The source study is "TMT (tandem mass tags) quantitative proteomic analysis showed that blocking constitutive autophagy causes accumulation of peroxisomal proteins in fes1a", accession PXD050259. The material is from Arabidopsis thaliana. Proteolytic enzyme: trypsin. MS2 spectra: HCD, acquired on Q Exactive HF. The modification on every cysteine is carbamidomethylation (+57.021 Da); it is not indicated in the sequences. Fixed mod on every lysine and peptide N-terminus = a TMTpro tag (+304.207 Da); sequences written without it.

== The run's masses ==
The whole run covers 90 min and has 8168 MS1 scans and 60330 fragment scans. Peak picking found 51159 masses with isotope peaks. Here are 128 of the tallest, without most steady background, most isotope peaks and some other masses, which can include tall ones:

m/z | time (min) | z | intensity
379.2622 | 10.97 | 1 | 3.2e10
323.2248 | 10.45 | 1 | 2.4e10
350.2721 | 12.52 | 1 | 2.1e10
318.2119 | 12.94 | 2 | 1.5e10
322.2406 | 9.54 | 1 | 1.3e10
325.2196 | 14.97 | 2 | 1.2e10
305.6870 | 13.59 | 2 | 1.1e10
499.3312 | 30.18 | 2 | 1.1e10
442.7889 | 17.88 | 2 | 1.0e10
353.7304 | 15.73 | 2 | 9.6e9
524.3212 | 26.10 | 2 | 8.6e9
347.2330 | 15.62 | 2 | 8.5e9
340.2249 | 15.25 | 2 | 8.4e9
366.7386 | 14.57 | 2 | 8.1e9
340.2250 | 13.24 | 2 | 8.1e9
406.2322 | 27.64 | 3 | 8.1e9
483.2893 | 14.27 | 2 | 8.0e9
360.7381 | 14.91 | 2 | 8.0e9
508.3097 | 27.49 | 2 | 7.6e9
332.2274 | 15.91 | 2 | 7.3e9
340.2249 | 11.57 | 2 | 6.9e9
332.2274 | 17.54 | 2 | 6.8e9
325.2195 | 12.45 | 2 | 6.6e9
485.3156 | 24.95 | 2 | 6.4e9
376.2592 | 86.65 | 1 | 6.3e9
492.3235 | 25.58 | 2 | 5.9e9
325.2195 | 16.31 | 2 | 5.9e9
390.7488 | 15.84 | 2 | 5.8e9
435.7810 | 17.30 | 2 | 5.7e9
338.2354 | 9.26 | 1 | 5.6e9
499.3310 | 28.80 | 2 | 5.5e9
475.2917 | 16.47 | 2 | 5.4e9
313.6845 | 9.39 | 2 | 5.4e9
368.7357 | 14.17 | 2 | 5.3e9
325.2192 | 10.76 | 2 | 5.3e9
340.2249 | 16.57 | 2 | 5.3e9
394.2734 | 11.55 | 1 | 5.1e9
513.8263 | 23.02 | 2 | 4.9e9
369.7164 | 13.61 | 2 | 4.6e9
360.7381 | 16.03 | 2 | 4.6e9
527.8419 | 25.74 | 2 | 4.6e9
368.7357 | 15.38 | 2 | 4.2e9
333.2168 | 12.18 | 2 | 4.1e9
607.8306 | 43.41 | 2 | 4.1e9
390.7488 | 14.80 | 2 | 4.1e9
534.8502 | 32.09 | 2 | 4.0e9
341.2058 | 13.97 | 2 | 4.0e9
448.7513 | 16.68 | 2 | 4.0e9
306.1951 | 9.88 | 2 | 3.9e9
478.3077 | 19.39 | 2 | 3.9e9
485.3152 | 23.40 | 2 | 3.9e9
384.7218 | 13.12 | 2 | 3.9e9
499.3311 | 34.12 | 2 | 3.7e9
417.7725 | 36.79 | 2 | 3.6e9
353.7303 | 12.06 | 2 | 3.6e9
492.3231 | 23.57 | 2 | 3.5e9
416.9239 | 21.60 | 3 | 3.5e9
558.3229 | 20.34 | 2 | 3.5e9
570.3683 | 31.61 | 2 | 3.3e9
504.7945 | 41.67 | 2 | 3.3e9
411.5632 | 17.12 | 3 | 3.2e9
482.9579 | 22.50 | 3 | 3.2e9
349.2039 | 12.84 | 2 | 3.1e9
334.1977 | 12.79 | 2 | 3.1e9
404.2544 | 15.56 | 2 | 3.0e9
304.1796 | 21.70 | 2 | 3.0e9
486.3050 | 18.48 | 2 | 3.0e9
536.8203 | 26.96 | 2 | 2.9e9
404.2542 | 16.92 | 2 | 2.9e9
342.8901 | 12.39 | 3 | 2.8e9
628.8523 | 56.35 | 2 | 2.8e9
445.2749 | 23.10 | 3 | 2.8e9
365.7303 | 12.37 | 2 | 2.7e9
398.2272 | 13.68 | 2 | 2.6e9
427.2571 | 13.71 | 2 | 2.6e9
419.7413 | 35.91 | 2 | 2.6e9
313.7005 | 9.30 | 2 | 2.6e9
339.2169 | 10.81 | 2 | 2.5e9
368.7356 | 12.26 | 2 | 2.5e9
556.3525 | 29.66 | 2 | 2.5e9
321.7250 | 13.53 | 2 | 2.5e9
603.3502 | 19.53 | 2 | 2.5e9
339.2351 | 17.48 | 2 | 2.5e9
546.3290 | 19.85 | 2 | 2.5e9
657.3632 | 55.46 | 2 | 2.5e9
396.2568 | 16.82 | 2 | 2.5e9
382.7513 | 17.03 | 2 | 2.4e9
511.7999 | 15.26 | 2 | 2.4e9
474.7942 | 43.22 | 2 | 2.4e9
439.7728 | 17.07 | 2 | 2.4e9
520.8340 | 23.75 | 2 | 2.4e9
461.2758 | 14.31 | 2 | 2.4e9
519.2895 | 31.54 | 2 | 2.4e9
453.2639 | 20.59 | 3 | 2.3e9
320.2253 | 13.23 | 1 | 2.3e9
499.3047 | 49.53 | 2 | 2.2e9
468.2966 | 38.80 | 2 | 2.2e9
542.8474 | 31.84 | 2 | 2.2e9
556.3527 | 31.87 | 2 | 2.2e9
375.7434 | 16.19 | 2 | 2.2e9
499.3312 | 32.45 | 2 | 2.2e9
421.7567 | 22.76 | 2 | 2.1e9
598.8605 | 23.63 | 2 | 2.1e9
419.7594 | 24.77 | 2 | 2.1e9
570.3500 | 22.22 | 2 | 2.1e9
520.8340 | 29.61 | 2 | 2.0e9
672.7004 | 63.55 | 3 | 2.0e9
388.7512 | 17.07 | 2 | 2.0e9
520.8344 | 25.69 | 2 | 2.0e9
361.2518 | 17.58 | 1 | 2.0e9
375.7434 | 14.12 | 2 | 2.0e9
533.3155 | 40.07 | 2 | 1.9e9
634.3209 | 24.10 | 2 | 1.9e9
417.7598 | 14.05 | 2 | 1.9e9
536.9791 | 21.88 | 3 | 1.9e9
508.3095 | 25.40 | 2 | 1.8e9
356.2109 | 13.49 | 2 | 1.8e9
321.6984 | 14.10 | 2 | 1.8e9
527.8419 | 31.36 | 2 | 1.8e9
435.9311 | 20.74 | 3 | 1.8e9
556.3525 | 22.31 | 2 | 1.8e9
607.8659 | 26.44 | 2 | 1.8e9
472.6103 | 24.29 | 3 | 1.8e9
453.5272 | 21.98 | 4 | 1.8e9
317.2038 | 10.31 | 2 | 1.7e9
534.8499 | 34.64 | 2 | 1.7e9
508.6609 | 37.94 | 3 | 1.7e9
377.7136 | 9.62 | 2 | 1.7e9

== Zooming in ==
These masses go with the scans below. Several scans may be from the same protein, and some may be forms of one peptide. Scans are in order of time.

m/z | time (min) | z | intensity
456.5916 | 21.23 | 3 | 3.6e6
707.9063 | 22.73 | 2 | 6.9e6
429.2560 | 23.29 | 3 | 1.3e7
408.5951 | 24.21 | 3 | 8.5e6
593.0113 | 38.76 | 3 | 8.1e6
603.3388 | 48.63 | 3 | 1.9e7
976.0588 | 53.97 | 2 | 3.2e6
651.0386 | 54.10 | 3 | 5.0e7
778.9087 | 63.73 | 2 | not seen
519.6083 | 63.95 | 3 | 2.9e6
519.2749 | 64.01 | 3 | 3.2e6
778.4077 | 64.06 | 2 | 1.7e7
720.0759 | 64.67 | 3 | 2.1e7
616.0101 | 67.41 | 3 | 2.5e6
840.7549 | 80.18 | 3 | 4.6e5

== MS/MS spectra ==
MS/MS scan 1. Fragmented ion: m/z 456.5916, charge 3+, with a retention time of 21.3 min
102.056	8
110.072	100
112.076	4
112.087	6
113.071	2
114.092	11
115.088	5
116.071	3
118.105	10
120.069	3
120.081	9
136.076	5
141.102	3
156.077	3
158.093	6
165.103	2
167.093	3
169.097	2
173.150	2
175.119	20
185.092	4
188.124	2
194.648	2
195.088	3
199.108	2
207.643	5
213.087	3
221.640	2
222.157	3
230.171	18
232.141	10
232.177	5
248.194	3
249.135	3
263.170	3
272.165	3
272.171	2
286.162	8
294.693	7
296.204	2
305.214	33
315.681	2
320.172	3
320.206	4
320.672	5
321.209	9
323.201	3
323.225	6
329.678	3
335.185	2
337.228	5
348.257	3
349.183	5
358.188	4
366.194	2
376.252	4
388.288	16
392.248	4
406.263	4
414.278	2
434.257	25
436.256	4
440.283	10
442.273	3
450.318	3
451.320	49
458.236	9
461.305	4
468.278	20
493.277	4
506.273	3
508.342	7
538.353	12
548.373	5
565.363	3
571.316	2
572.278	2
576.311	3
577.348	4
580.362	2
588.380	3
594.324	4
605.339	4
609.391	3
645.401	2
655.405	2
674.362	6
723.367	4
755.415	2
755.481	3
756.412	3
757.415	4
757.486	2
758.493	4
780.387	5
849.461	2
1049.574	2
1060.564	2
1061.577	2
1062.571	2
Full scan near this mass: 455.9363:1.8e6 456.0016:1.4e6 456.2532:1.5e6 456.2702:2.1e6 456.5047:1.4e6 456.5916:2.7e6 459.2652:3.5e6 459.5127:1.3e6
Hits: {"MGTEGHK": "99%"}
Protein: Pentatricopeptide repeat-containing protein At2g17033 (At2g17033, Q8GWA9)
What each peak is:
110.072 → immonium H
451.320 → y1
305.214 → cleaved tag
102.056 → immonium E
294.693 → y2²⁺
780.387 → b5
436.256 → b1
723.367 → b4
493.277 → b2
594.324 → b3
757.415 → y4-NH3
588.380 → y2
323.201 → y3²⁺
576.311 → b3-H2O
645.401 → y3

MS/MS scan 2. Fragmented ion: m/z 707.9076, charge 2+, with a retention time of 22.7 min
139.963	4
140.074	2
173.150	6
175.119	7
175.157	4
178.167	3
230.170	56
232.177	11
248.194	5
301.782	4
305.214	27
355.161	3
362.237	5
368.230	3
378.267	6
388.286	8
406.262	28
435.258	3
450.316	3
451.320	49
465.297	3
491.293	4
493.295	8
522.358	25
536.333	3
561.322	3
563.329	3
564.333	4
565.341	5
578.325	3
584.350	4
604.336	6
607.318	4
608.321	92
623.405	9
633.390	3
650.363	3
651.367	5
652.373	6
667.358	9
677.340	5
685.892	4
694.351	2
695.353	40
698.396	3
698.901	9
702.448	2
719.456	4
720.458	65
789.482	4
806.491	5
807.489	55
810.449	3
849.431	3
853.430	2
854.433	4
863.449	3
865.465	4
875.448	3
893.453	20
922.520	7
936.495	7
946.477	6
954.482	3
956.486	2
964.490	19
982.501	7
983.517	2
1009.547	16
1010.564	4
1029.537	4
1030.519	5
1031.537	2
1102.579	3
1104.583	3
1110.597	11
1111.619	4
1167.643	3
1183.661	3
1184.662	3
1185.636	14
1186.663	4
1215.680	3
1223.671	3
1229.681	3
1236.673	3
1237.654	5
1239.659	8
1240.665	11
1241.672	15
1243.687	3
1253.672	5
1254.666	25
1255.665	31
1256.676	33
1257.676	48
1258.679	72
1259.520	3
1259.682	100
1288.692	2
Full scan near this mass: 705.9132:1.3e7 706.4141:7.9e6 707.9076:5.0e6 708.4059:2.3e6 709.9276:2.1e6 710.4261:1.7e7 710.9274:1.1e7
Hits: {"TSDSPTAK": "99%"}
Protein: Subtilisin-like protease SBT1.4 (SBT1.4, Q9LVJ1)
What each peak is:
608.321 → b3
720.458 → y4
807.489 → y5
451.320 → y1
695.353 → b4
406.262 → b1
305.214 → cleaved tag
522.358 → y2
893.453 → b6
964.490 → b7
1009.547 → y7
698.901 → prec-H2O²⁺
623.405 → y3
667.358 → a4
493.295 → b2
922.520 → y6
936.495 → a7
378.267 → a1
946.477 → b7-H2O
677.340 → b4-H2O
789.482 → y5-H2O
875.448 → b6-H2O
465.297 → a2
702.448 → y4-H2O

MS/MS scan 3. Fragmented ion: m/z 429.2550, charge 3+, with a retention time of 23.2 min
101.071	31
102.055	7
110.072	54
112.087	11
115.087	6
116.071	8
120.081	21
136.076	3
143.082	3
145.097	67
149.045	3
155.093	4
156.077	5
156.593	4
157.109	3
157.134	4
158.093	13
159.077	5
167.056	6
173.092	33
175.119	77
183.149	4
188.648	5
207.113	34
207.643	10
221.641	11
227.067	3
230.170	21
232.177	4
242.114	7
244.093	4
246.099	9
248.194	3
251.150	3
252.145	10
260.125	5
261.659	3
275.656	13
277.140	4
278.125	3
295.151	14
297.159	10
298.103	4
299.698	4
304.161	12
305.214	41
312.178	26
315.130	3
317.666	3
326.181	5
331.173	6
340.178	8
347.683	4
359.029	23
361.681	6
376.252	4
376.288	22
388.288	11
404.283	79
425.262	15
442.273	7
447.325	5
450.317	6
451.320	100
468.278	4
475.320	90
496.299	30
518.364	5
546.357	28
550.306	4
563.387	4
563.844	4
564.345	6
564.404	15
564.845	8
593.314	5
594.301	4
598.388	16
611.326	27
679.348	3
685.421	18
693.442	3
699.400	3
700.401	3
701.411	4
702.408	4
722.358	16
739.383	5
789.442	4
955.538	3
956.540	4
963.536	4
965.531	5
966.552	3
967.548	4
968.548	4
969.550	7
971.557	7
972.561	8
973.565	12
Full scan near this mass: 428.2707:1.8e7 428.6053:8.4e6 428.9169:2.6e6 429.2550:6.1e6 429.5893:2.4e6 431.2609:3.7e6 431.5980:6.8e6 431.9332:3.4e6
Hits: {"VAAQDAIHR with an M+1 precursor": "90%"}
Protein: Heat shock 70 kDa protein 8 (HSP70-8, Q9SKY8)
What each peak is:
475.320 → b2
404.283 → b1
175.119 → y1
110.072 → immonium H
305.214 → cleaved tag
101.071 → immonium Q
496.299 → y4
546.357 → b3
611.326 → y5
312.178 → y2
376.288 → a1
722.358 → y6-NH3
425.262 → y3
295.151 → y2-NH3
158.093 → y1-NH3
973.565 → b7
112.087 → immonium R-NH3
297.159 → y5-H2O²⁺
115.087 → internal AA-CO
361.681 → y6-NH3²⁺
739.383 → y6
518.364 → a3
593.314 → y5-H2O
447.325 → a2
956.540 → b7-NH3
789.442 → b5
244.093 → internal QD
594.301 → y5-NH3
156.593 → y2²⁺
157.109 → y1-H2O
251.150 → internal IH
315.130 → internal AQD
143.082 → internal AA

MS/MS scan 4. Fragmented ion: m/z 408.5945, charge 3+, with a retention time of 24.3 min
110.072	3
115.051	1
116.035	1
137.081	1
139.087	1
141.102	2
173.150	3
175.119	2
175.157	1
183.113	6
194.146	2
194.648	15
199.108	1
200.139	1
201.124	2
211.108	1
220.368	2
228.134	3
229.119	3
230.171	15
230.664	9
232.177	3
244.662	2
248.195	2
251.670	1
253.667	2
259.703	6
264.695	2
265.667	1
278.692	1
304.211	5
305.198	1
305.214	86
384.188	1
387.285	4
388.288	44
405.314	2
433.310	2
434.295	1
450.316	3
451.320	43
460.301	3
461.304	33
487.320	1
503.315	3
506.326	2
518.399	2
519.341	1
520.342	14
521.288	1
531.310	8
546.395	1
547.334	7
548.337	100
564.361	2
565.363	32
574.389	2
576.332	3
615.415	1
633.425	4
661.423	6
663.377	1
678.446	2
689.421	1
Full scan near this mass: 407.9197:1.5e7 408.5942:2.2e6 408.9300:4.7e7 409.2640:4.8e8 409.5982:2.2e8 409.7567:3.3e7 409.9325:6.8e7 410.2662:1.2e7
Hits: no peptide assigned

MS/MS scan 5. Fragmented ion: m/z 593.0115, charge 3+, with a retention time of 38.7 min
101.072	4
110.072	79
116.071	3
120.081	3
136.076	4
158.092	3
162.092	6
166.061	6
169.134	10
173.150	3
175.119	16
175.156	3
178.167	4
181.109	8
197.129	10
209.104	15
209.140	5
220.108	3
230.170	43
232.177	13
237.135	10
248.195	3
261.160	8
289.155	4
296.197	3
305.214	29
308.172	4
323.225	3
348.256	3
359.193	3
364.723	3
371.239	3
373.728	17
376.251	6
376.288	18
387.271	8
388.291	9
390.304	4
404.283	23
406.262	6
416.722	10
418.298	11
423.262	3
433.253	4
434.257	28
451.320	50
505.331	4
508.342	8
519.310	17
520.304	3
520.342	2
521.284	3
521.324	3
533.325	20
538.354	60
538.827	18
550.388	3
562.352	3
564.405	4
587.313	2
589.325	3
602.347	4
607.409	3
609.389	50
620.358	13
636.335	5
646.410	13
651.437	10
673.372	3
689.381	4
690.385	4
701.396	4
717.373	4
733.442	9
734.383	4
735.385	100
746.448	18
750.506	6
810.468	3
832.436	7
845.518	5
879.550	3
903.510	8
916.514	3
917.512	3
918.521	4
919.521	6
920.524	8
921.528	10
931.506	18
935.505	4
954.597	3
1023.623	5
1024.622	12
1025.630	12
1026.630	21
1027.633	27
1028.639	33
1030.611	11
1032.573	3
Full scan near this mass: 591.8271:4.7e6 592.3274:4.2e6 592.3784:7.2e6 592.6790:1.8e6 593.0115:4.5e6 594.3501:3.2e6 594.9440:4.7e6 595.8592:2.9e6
Hits: {"VDTDPVVHASK with an M+1 precursor": "99%"}
Protein: Heat shock 70 kDa protein 8 (HSP70-8, Q9SKY8)
What each peak is:
735.385 → b4
110.072 → immonium H
538.354 → y2
609.389 → y3
451.320 → y1
305.214 → cleaved tag
404.283 → b1
746.448 → y4
931.506 → b6
376.288 → a1
373.728 → y4²⁺
519.310 → b2
209.104 → internal HA
620.358 → b3
1025.630 → y7-H2O iso2
1024.622 → y7-H2O iso1
197.129 → internal PV
169.134 → internal PV-CO
237.135 → internal VH
181.109 → internal HA-CO
903.510 → a6
832.436 → b5
1023.623 → y7-H2O
845.518 → y5
209.140 → internal VH-CO
717.373 → b4-H2O
602.347 → b3-H2O
308.172 → internal VHA
433.253 → internal PVVH
364.723 → y4-H2O²⁺
296.197 → y3-H2O²⁺
521.324 → y7²⁺
423.262 → y5²⁺
520.342 → y2-H2O

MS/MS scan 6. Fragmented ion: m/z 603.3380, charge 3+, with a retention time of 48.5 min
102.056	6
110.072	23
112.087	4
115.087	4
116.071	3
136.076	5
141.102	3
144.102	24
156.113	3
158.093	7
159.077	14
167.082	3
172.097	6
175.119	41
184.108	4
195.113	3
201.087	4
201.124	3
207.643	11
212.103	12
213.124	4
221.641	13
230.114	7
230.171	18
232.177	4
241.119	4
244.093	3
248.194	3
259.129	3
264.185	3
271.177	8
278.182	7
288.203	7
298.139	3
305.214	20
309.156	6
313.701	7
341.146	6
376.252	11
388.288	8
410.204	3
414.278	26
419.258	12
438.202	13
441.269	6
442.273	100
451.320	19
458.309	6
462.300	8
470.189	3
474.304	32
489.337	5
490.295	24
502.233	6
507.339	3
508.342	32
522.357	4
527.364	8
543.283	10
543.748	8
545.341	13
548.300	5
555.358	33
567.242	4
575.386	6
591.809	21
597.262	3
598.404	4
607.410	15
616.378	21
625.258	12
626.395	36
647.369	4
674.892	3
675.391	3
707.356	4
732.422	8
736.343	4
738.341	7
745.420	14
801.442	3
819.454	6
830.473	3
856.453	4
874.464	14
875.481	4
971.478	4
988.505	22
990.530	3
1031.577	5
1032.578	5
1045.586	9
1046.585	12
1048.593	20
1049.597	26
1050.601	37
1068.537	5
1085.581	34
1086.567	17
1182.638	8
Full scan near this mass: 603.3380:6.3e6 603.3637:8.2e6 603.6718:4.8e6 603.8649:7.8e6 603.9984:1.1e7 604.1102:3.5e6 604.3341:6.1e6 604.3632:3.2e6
Hits: {"HIAPPNEEASGLLR": "99%"}
Protein: Heat shock 70 kDa protein 8 (HSP70-8, Q9SKY8)
What each peak is:
442.273 → b1
175.119 → y1
626.395 → b3
555.358 → b2
414.278 → a1
110.072 → immonium H
988.505 → y9
591.809 → y11²⁺
616.378 → y6
305.214 → cleaved tag
874.464 → y8
745.420 → y7
159.077 → internal AS
221.641 → b1²⁺
438.202 → internal PPNE
545.341 → y5
212.103 → internal PN
543.283 → y10²⁺
271.177 → y2-NH3
527.364 → a2
288.203 → y2
313.701 → b3²⁺
158.093 → y1-NH3
278.182 → b2²⁺
102.056 → immonium E
458.309 → y4
341.146 → internal PNE
309.156 → internal PPN
1068.537 → y10-NH3
971.478 → y9-NH3
567.242 → internal PPNEE
112.087 → immonium R-NH3
598.404 → a3
201.087 → internal EA
184.108 → internal PN-CO
856.453 → y8-H2O
244.093 → internal NE
470.189 → internal PNEE
195.113 → internal PP

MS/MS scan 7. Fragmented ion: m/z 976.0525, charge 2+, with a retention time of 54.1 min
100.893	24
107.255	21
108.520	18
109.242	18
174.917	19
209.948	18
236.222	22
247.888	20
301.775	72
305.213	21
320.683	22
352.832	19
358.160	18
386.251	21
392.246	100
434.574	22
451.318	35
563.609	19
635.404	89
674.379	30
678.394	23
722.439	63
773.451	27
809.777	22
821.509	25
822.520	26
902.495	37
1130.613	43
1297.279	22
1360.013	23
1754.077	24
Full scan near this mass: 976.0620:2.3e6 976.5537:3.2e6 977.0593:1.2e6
Hits: {"SPANVEIDVSPSK": "99%"}
Protein: Subtilisin-like protease SBT1.4 (SBT1.4, Q9LVJ1)
What each peak is:
392.246 → b1
635.404 → y3
722.439 → y4
1130.613 → b8
902.495 → b6
451.318 → y1
674.379 → b4
773.451 → b5
822.520 → y5 iso1
821.509 → y5
305.213 → cleaved tag
358.160 → internal EID

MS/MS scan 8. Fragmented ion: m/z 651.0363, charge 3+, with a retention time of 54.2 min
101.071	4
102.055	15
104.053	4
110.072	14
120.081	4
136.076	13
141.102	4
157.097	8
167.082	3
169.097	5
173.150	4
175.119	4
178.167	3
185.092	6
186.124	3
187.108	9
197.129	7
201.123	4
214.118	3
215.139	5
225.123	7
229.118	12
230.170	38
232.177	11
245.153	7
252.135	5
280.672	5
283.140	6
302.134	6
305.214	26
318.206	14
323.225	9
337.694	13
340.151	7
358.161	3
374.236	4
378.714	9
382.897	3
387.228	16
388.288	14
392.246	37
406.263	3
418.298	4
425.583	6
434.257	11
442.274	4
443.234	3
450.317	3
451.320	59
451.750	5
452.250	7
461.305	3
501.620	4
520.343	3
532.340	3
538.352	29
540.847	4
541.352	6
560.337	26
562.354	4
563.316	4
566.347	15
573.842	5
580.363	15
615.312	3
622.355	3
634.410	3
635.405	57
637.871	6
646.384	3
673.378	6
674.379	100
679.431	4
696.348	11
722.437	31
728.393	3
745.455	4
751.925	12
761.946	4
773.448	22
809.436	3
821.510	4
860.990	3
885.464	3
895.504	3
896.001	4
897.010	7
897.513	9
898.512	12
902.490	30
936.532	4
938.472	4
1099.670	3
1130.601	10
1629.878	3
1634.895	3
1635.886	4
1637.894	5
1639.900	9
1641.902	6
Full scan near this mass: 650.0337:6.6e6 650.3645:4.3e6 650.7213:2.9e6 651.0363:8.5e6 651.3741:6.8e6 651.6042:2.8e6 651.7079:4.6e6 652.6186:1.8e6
Same neutral mass as scan 7, at another charge and at about the same time. Recurring here: scan 7's b4, b5, b6, b8, y1, y3, y4 and y5.
Hits: {"SPANVEIDVSPSK": "99%"}
Protein: Subtilisin-like protease SBT1.4 (SBT1.4, Q9LVJ1)
What each peak is:
674.379 → b4
451.320 → y1
635.405 → y3
392.246 → b1
722.437 → y4
902.490 → b6
538.352 → y2
560.337 → b3
305.214 → cleaved tag
773.448 → b5
102.055 → immonium E
318.206 → y3²⁺
229.118 → internal VE
1130.601 → b8
187.108 → internal VS
157.097 → internal SP-CO
340.151 → internal EID-H2O
185.092 → internal SP
283.140 → internal PAN
302.134 → internal DVS
169.097 → internal PA
745.455 → a5
141.102 → internal PA-CO
936.532 → y6
201.123 → internal VE-CO
821.510 → y5
532.340 → a3
186.124 → internal NV-CO
520.343 → y2-H2O
167.082 → internal SP-H2O
646.384 → a4
885.464 → b6-NH3
214.118 → internal NV
461.305 → a2
358.161 → internal EID

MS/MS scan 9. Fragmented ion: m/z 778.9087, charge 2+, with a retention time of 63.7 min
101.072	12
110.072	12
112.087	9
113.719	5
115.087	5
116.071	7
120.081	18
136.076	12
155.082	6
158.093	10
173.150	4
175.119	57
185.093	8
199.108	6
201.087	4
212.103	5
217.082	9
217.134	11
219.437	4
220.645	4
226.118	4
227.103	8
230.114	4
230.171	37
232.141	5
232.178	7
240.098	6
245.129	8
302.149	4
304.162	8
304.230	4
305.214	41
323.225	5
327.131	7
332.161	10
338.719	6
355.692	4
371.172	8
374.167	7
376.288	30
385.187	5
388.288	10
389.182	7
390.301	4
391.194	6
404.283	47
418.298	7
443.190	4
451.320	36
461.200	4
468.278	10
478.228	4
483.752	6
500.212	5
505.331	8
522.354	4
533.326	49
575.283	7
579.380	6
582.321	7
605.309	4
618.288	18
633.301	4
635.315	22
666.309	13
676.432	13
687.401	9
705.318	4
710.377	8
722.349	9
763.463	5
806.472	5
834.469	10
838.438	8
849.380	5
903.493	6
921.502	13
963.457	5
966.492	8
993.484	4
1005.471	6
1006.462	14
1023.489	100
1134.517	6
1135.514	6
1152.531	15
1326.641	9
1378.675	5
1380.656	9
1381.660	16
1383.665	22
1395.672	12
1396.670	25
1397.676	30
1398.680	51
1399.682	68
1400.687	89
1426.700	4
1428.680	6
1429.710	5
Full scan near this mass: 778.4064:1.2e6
Hits: {"VEPGFSPFSER with an M+1 precursor": "99%"}
Protein: hypothetical protein (At3g12345, A0A384KES6)
What each peak is:
1023.489 → y9
175.119 → y1
533.326 → b2
404.283 → b1
305.214 → cleaved tag
376.288 → a1
635.315 → y5
618.288 → y5-NH3
120.081 → immonium F
1152.531 → y10
1006.462 → y9-NH3
921.502 → b6
332.161 → internal FSP
158.093 → y1-NH3
834.469 → b5
687.401 → b4
722.349 → y6
112.087 → immonium R-NH3
505.331 → a2
304.162 → y2
374.167 → y3-NH3
389.182 → internal PGFS
391.194 → y3
1005.471 → y9-H2O
903.493 → b6-H2O
1135.514 → y10-NH3
1134.517 → y10-H2O
806.472 → a5
302.149 → internal PGF
461.200 → internal PFSE
633.301 → internal PGFSPF
705.318 → y6-NH3

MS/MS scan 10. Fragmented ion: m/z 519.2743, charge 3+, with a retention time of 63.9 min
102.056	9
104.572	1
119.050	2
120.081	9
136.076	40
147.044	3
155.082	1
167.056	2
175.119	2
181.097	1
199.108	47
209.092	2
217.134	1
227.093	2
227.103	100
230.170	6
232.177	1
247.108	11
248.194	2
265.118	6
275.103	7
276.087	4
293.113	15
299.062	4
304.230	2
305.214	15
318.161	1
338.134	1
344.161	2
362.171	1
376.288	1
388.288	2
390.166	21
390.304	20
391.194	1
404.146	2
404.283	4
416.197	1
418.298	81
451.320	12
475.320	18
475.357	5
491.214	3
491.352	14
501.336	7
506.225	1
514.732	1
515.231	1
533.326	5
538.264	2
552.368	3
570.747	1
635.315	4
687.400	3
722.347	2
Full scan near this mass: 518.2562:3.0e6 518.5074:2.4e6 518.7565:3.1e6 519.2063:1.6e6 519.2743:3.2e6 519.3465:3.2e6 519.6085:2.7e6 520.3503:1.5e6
Hits: {"VEPGFSPFSER": "90%"}
Protein: hypothetical protein (At3g12345, A0A384KES6)
What each peak is:
305.214 → cleaved tag
102.056 → immonium E
120.081 → immonium F
533.326 → b2
635.315 → y5
404.283 → b1
687.400 → b4
175.119 → y1
538.264 → y4
722.347 → y6
391.194 → y3
376.288 → a1
318.161 → y5²⁺

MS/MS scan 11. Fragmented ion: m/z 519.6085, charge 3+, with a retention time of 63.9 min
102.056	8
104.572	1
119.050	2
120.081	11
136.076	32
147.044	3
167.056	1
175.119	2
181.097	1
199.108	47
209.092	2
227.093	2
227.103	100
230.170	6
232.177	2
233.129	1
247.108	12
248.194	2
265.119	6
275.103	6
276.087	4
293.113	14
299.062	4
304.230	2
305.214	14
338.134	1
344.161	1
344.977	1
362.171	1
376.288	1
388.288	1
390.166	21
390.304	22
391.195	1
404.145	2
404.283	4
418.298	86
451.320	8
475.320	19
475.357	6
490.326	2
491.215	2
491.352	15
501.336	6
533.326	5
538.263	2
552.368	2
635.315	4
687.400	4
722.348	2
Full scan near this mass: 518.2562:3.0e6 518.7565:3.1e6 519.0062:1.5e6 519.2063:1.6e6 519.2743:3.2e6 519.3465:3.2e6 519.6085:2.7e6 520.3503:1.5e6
Hits: {"VEPGFSPFSER with an M+1 precursor": "90%"}
Protein: hypothetical protein (At3g12345, A0A384KES6)
What each peak is:
305.214 → cleaved tag
120.081 → immonium F
102.056 → immonium E
533.326 → b2
635.315 → y5
404.283 → b1
687.400 → b4
538.263 → y4
175.119 → y1
722.348 → y6
391.195 → y3
376.288 → a1

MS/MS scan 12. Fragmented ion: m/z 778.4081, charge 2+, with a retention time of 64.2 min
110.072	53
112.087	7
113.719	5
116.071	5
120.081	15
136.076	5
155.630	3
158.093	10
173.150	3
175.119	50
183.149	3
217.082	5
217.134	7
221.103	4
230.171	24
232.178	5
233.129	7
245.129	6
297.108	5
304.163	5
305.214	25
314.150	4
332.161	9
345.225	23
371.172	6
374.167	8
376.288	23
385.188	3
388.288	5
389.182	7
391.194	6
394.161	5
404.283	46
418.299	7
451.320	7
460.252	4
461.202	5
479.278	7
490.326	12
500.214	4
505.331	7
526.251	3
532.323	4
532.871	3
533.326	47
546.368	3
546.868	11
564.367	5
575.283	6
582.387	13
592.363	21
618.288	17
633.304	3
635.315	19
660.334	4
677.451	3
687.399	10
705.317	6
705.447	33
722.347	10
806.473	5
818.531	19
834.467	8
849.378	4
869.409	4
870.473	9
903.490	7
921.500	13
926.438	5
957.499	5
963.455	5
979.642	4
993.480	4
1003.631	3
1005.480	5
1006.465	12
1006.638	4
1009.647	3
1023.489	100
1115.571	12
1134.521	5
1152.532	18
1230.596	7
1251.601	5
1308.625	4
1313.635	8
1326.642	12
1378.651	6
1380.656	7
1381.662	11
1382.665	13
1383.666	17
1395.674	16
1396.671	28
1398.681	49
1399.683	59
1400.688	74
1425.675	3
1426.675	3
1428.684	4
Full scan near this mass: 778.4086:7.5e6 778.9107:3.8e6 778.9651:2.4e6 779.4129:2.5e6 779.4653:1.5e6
The same neutral mass as scan 10, at another charge and at about the same time. Recurring here: that scan's b1, b2, b4, y1, y3, y5 and y6.
Hits: {"VEPGFSPFSER": "99%"}
Protein: hypothetical protein (At3g12345, A0A384KES6)
What each peak is:
1023.489 → y9
175.119 → y1
533.326 → b2
404.283 → b1
305.214 → cleaved tag
376.288 → a1
635.315 → y5
1152.532 → y10
618.288 → y5-NH3
120.081 → immonium F
921.500 → b6
1006.465 → y9-NH3
687.399 → b4
158.093 → y1-NH3
722.347 → y6
332.161 → internal FSP
834.467 → b5
374.167 → y3-NH3
112.087 → immonium R-NH3
903.490 → b6-H2O
505.331 → a2
389.182 → internal PGFS
391.194 → y3
705.317 → y6-NH3
1134.521 → y10-H2O
1005.480 → y9-H2O
806.473 → a5
461.202 → internal PFSE
926.438 → y8
304.163 → y2
869.409 → y7
314.150 → internal FSP-H2O
633.304 → internal PGFSPF
Further peaks fit a co-eluting peptide: SSLLLHM(+15.99)DGTSPIAEDIGR (3+, m/z 778.08): y3 345.225, y4 460.252, b2 479.278, b3 592.363, y6 660.334, b4 705.447, b5 818.531, y8 870.473, y9 957.499, y11 1115.571, y12 1230.596

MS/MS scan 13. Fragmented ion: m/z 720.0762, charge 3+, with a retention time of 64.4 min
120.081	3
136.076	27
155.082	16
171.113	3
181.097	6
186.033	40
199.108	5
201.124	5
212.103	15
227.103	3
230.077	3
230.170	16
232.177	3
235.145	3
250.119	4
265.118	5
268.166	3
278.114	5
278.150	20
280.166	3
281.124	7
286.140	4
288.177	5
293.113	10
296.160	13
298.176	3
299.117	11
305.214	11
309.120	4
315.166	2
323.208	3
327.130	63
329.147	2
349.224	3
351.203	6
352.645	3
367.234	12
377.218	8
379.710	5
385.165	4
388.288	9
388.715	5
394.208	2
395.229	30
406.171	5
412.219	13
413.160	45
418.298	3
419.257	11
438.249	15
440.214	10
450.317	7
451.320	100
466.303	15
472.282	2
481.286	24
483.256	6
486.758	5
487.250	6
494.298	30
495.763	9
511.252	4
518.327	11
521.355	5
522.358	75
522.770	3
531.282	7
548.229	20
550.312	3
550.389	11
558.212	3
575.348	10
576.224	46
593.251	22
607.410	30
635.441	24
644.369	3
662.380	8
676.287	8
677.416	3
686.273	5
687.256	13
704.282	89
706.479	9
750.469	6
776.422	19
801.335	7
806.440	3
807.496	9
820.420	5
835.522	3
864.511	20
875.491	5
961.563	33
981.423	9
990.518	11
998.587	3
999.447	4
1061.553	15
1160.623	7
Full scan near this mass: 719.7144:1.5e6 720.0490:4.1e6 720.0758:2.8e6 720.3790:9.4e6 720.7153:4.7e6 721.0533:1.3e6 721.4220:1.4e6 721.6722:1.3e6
Hits: {"NVGSNVDAVYEVGVK": "90%"}
Protein: Subtilisin-like protease SBT1.4 (SBT1.4, Q9LVJ1)
What each peak is:
451.320 → y1
607.410 → y3
136.076 → immonium Y
776.422 → b5
1061.553 → b8
990.518 → b7
518.327 → b2
305.214 → cleaved tag
550.389 → y2
419.257 → b1
575.348 → b3
706.479 → y4
662.380 → b4
1160.623 → b9
875.491 → b6
286.140 → internal VDA
835.522 → y5
998.587 → y6
644.369 → b4-H2O
329.147 → internal NVD

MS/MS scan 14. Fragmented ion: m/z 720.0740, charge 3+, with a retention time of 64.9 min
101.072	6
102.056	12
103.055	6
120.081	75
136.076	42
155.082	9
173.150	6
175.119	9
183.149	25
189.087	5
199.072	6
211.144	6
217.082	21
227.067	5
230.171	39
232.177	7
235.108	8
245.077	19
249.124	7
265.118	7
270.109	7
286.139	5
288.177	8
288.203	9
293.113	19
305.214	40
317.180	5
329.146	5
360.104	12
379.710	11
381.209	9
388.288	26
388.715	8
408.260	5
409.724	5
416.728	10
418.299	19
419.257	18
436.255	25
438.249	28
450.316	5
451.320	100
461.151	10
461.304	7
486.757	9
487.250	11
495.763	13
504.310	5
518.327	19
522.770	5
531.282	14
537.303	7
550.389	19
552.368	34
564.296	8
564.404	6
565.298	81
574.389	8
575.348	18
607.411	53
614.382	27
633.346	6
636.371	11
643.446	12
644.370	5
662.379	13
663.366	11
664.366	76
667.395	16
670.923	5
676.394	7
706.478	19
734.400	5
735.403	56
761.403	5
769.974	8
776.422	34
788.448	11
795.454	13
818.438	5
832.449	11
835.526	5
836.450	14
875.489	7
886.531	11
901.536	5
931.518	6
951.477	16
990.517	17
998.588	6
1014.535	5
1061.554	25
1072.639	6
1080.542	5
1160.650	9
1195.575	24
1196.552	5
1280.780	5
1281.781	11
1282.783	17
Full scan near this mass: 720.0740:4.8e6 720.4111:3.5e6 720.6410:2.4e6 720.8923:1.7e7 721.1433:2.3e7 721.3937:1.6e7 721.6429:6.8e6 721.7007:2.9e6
Same precursor as scan 13. Recurring here: that scan's b7, b8, y1, y2, y3, y4, y5 and y6.
Hits: {"NVGSNVDAVYEVGVK": "99%"}
Protein: Subtilisin-like protease SBT1.4 (SBT1.4, Q9LVJ1)
What each peak is:
451.320 → y1
607.411 → y3
136.076 → immonium Y
305.214 → cleaved tag
776.422 → b5
1061.554 → b8
518.327 → b2
550.389 → y2
706.478 → y4
419.257 → b1
575.348 → b3
990.517 → b7
662.379 → b4
102.056 → immonium E
875.489 → b6
998.588 → y6
286.139 → internal VDA
835.526 → y5
644.370 → b4-H2O
329.146 → internal NVD

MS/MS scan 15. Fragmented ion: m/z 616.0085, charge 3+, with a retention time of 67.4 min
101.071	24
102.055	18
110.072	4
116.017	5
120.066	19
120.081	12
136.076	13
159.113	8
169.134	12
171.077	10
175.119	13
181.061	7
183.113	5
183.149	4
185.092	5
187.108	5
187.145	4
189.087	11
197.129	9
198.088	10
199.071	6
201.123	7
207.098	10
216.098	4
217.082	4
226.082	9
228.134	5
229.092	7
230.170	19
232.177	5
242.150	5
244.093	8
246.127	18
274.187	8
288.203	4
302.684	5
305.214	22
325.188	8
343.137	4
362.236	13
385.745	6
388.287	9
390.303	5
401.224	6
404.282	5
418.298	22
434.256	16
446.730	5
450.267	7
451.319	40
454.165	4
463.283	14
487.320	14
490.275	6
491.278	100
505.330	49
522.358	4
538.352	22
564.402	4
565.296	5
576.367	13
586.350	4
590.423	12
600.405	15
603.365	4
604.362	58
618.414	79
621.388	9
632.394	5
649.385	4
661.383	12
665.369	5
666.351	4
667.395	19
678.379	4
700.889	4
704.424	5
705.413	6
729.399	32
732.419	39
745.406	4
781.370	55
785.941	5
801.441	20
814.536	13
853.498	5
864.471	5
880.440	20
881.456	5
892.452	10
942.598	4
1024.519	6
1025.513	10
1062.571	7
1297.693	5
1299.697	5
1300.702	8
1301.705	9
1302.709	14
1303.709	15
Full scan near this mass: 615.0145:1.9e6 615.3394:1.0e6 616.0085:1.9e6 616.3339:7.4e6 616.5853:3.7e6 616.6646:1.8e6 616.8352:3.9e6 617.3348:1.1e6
Hits: {"EMTDVLSVESK": "90%"}
Protein: Putative transcription elongation factor SPT5 homolog 1 (At4g08350, Q9STN3)
What each peak is:
781.370 → b4
451.319 → y1
538.352 → y2
305.214 → cleaved tag
880.440 → b5
667.395 → y3
102.055 → immonium E
434.256 → b1
565.296 → b2
853.498 → y5
666.351 → b3
649.385 → y3-H2O

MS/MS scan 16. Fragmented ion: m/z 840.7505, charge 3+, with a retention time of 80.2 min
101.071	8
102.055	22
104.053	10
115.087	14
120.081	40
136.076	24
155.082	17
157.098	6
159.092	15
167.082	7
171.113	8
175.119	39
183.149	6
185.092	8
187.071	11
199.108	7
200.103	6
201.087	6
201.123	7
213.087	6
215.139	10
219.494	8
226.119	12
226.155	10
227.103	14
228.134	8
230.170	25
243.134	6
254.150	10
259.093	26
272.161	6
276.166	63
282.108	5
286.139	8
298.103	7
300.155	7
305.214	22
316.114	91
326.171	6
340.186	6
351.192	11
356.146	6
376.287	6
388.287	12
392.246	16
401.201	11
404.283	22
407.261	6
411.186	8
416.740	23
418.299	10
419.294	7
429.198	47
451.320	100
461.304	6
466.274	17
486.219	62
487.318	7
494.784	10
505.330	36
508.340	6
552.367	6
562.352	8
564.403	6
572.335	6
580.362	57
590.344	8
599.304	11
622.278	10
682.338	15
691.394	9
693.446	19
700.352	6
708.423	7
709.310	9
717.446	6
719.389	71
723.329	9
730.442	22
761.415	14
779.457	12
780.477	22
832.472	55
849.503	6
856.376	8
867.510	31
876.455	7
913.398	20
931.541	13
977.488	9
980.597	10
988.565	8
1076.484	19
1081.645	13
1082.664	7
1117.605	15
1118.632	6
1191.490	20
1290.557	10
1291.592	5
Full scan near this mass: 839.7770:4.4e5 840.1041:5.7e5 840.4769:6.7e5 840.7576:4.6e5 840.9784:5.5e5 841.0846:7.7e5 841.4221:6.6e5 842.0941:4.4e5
Hits: {"SPTELVGELVDYGFSSSGDTR": "99%"}
Protein: Pre-mRNA-splicing factor ATP-dependent RNA helicase DEAH1 (ESP3, Q8VY00)
What each peak is:
719.389 → b4
276.166 → y2
832.472 → b5
120.081 → immonium F
175.119 → y1
136.076 → immonium Y
305.214 → cleaved tag
102.055 → immonium E
913.398 → y9
1191.490 → y11
392.246 → b1
1117.605 → b8
931.541 → b6
1290.557 → y12
622.278 → y6
709.310 → y7
691.394 → a4
988.565 → b7
590.344 → b3
856.376 → y8
562.352 → a3
286.139 → internal VGE
300.155 → internal GEL
572.335 → b3-H2O
461.304 → a2

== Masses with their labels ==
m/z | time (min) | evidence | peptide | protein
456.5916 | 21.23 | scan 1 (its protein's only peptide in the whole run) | MGTEGHK | At2g17033 (rests on one peptide)
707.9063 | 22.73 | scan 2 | TSDSPTAK | SBT1.4
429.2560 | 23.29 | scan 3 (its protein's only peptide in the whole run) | VAAQDAIHR with an M+1 precursor | HSP70-8 (rests on one peptide)
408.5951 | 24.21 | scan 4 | unknown | -
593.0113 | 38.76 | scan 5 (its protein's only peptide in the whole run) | VDTDPVVHASK with an M+1 precursor | HSP70-8 (rests on one peptide)
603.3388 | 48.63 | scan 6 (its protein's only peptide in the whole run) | HIAPPNEEASGLLR | HSP70-8 (rests on one peptide)
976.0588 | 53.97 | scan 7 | SPANVEIDVSPSK | SBT1.4
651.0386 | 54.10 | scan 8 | SPANVEIDVSPSK | SBT1.4
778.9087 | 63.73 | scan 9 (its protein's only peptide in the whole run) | VEPGFSPFSER with an M+1 precursor | hypothetical protein (A0A384KES6) (rests on one peptide)
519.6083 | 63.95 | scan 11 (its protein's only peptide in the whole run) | VEPGFSPFSER with an M+1 precursor | hypothetical protein (A0A384KES6) (rests on one peptide)
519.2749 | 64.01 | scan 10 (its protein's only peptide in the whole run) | VEPGFSPFSER | hypothetical protein (A0A384KES6) (rests on one peptide)
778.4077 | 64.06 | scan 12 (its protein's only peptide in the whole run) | VEPGFSPFSER | hypothetical protein (A0A384KES6) (rests on one peptide)
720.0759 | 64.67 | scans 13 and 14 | NVGSNVDAVYEVGVK | SBT1.4
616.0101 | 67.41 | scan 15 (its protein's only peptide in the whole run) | EMTDVLSVESK | At4g08350 (rests on one peptide)
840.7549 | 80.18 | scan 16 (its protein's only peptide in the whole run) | SPTELVGELVDYGFSSSGDTR | ESP3 (rests on one peptide)

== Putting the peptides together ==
- Scans 2, 7, 8, 13 and 14: 3 peptides of Subtilisin-like protease SBT1.4 (SBT1.4, Q9LVJ1). These scans cover residues 466-473 and 689-716 of its 777 residues.
- Scans 3, 5 and 6: 3 peptides of Heat shock 70 kDa protein 8 (HSP70-8, Q9SKY8). These scans cover residues 103-113 and 274-296 of its 563 residues.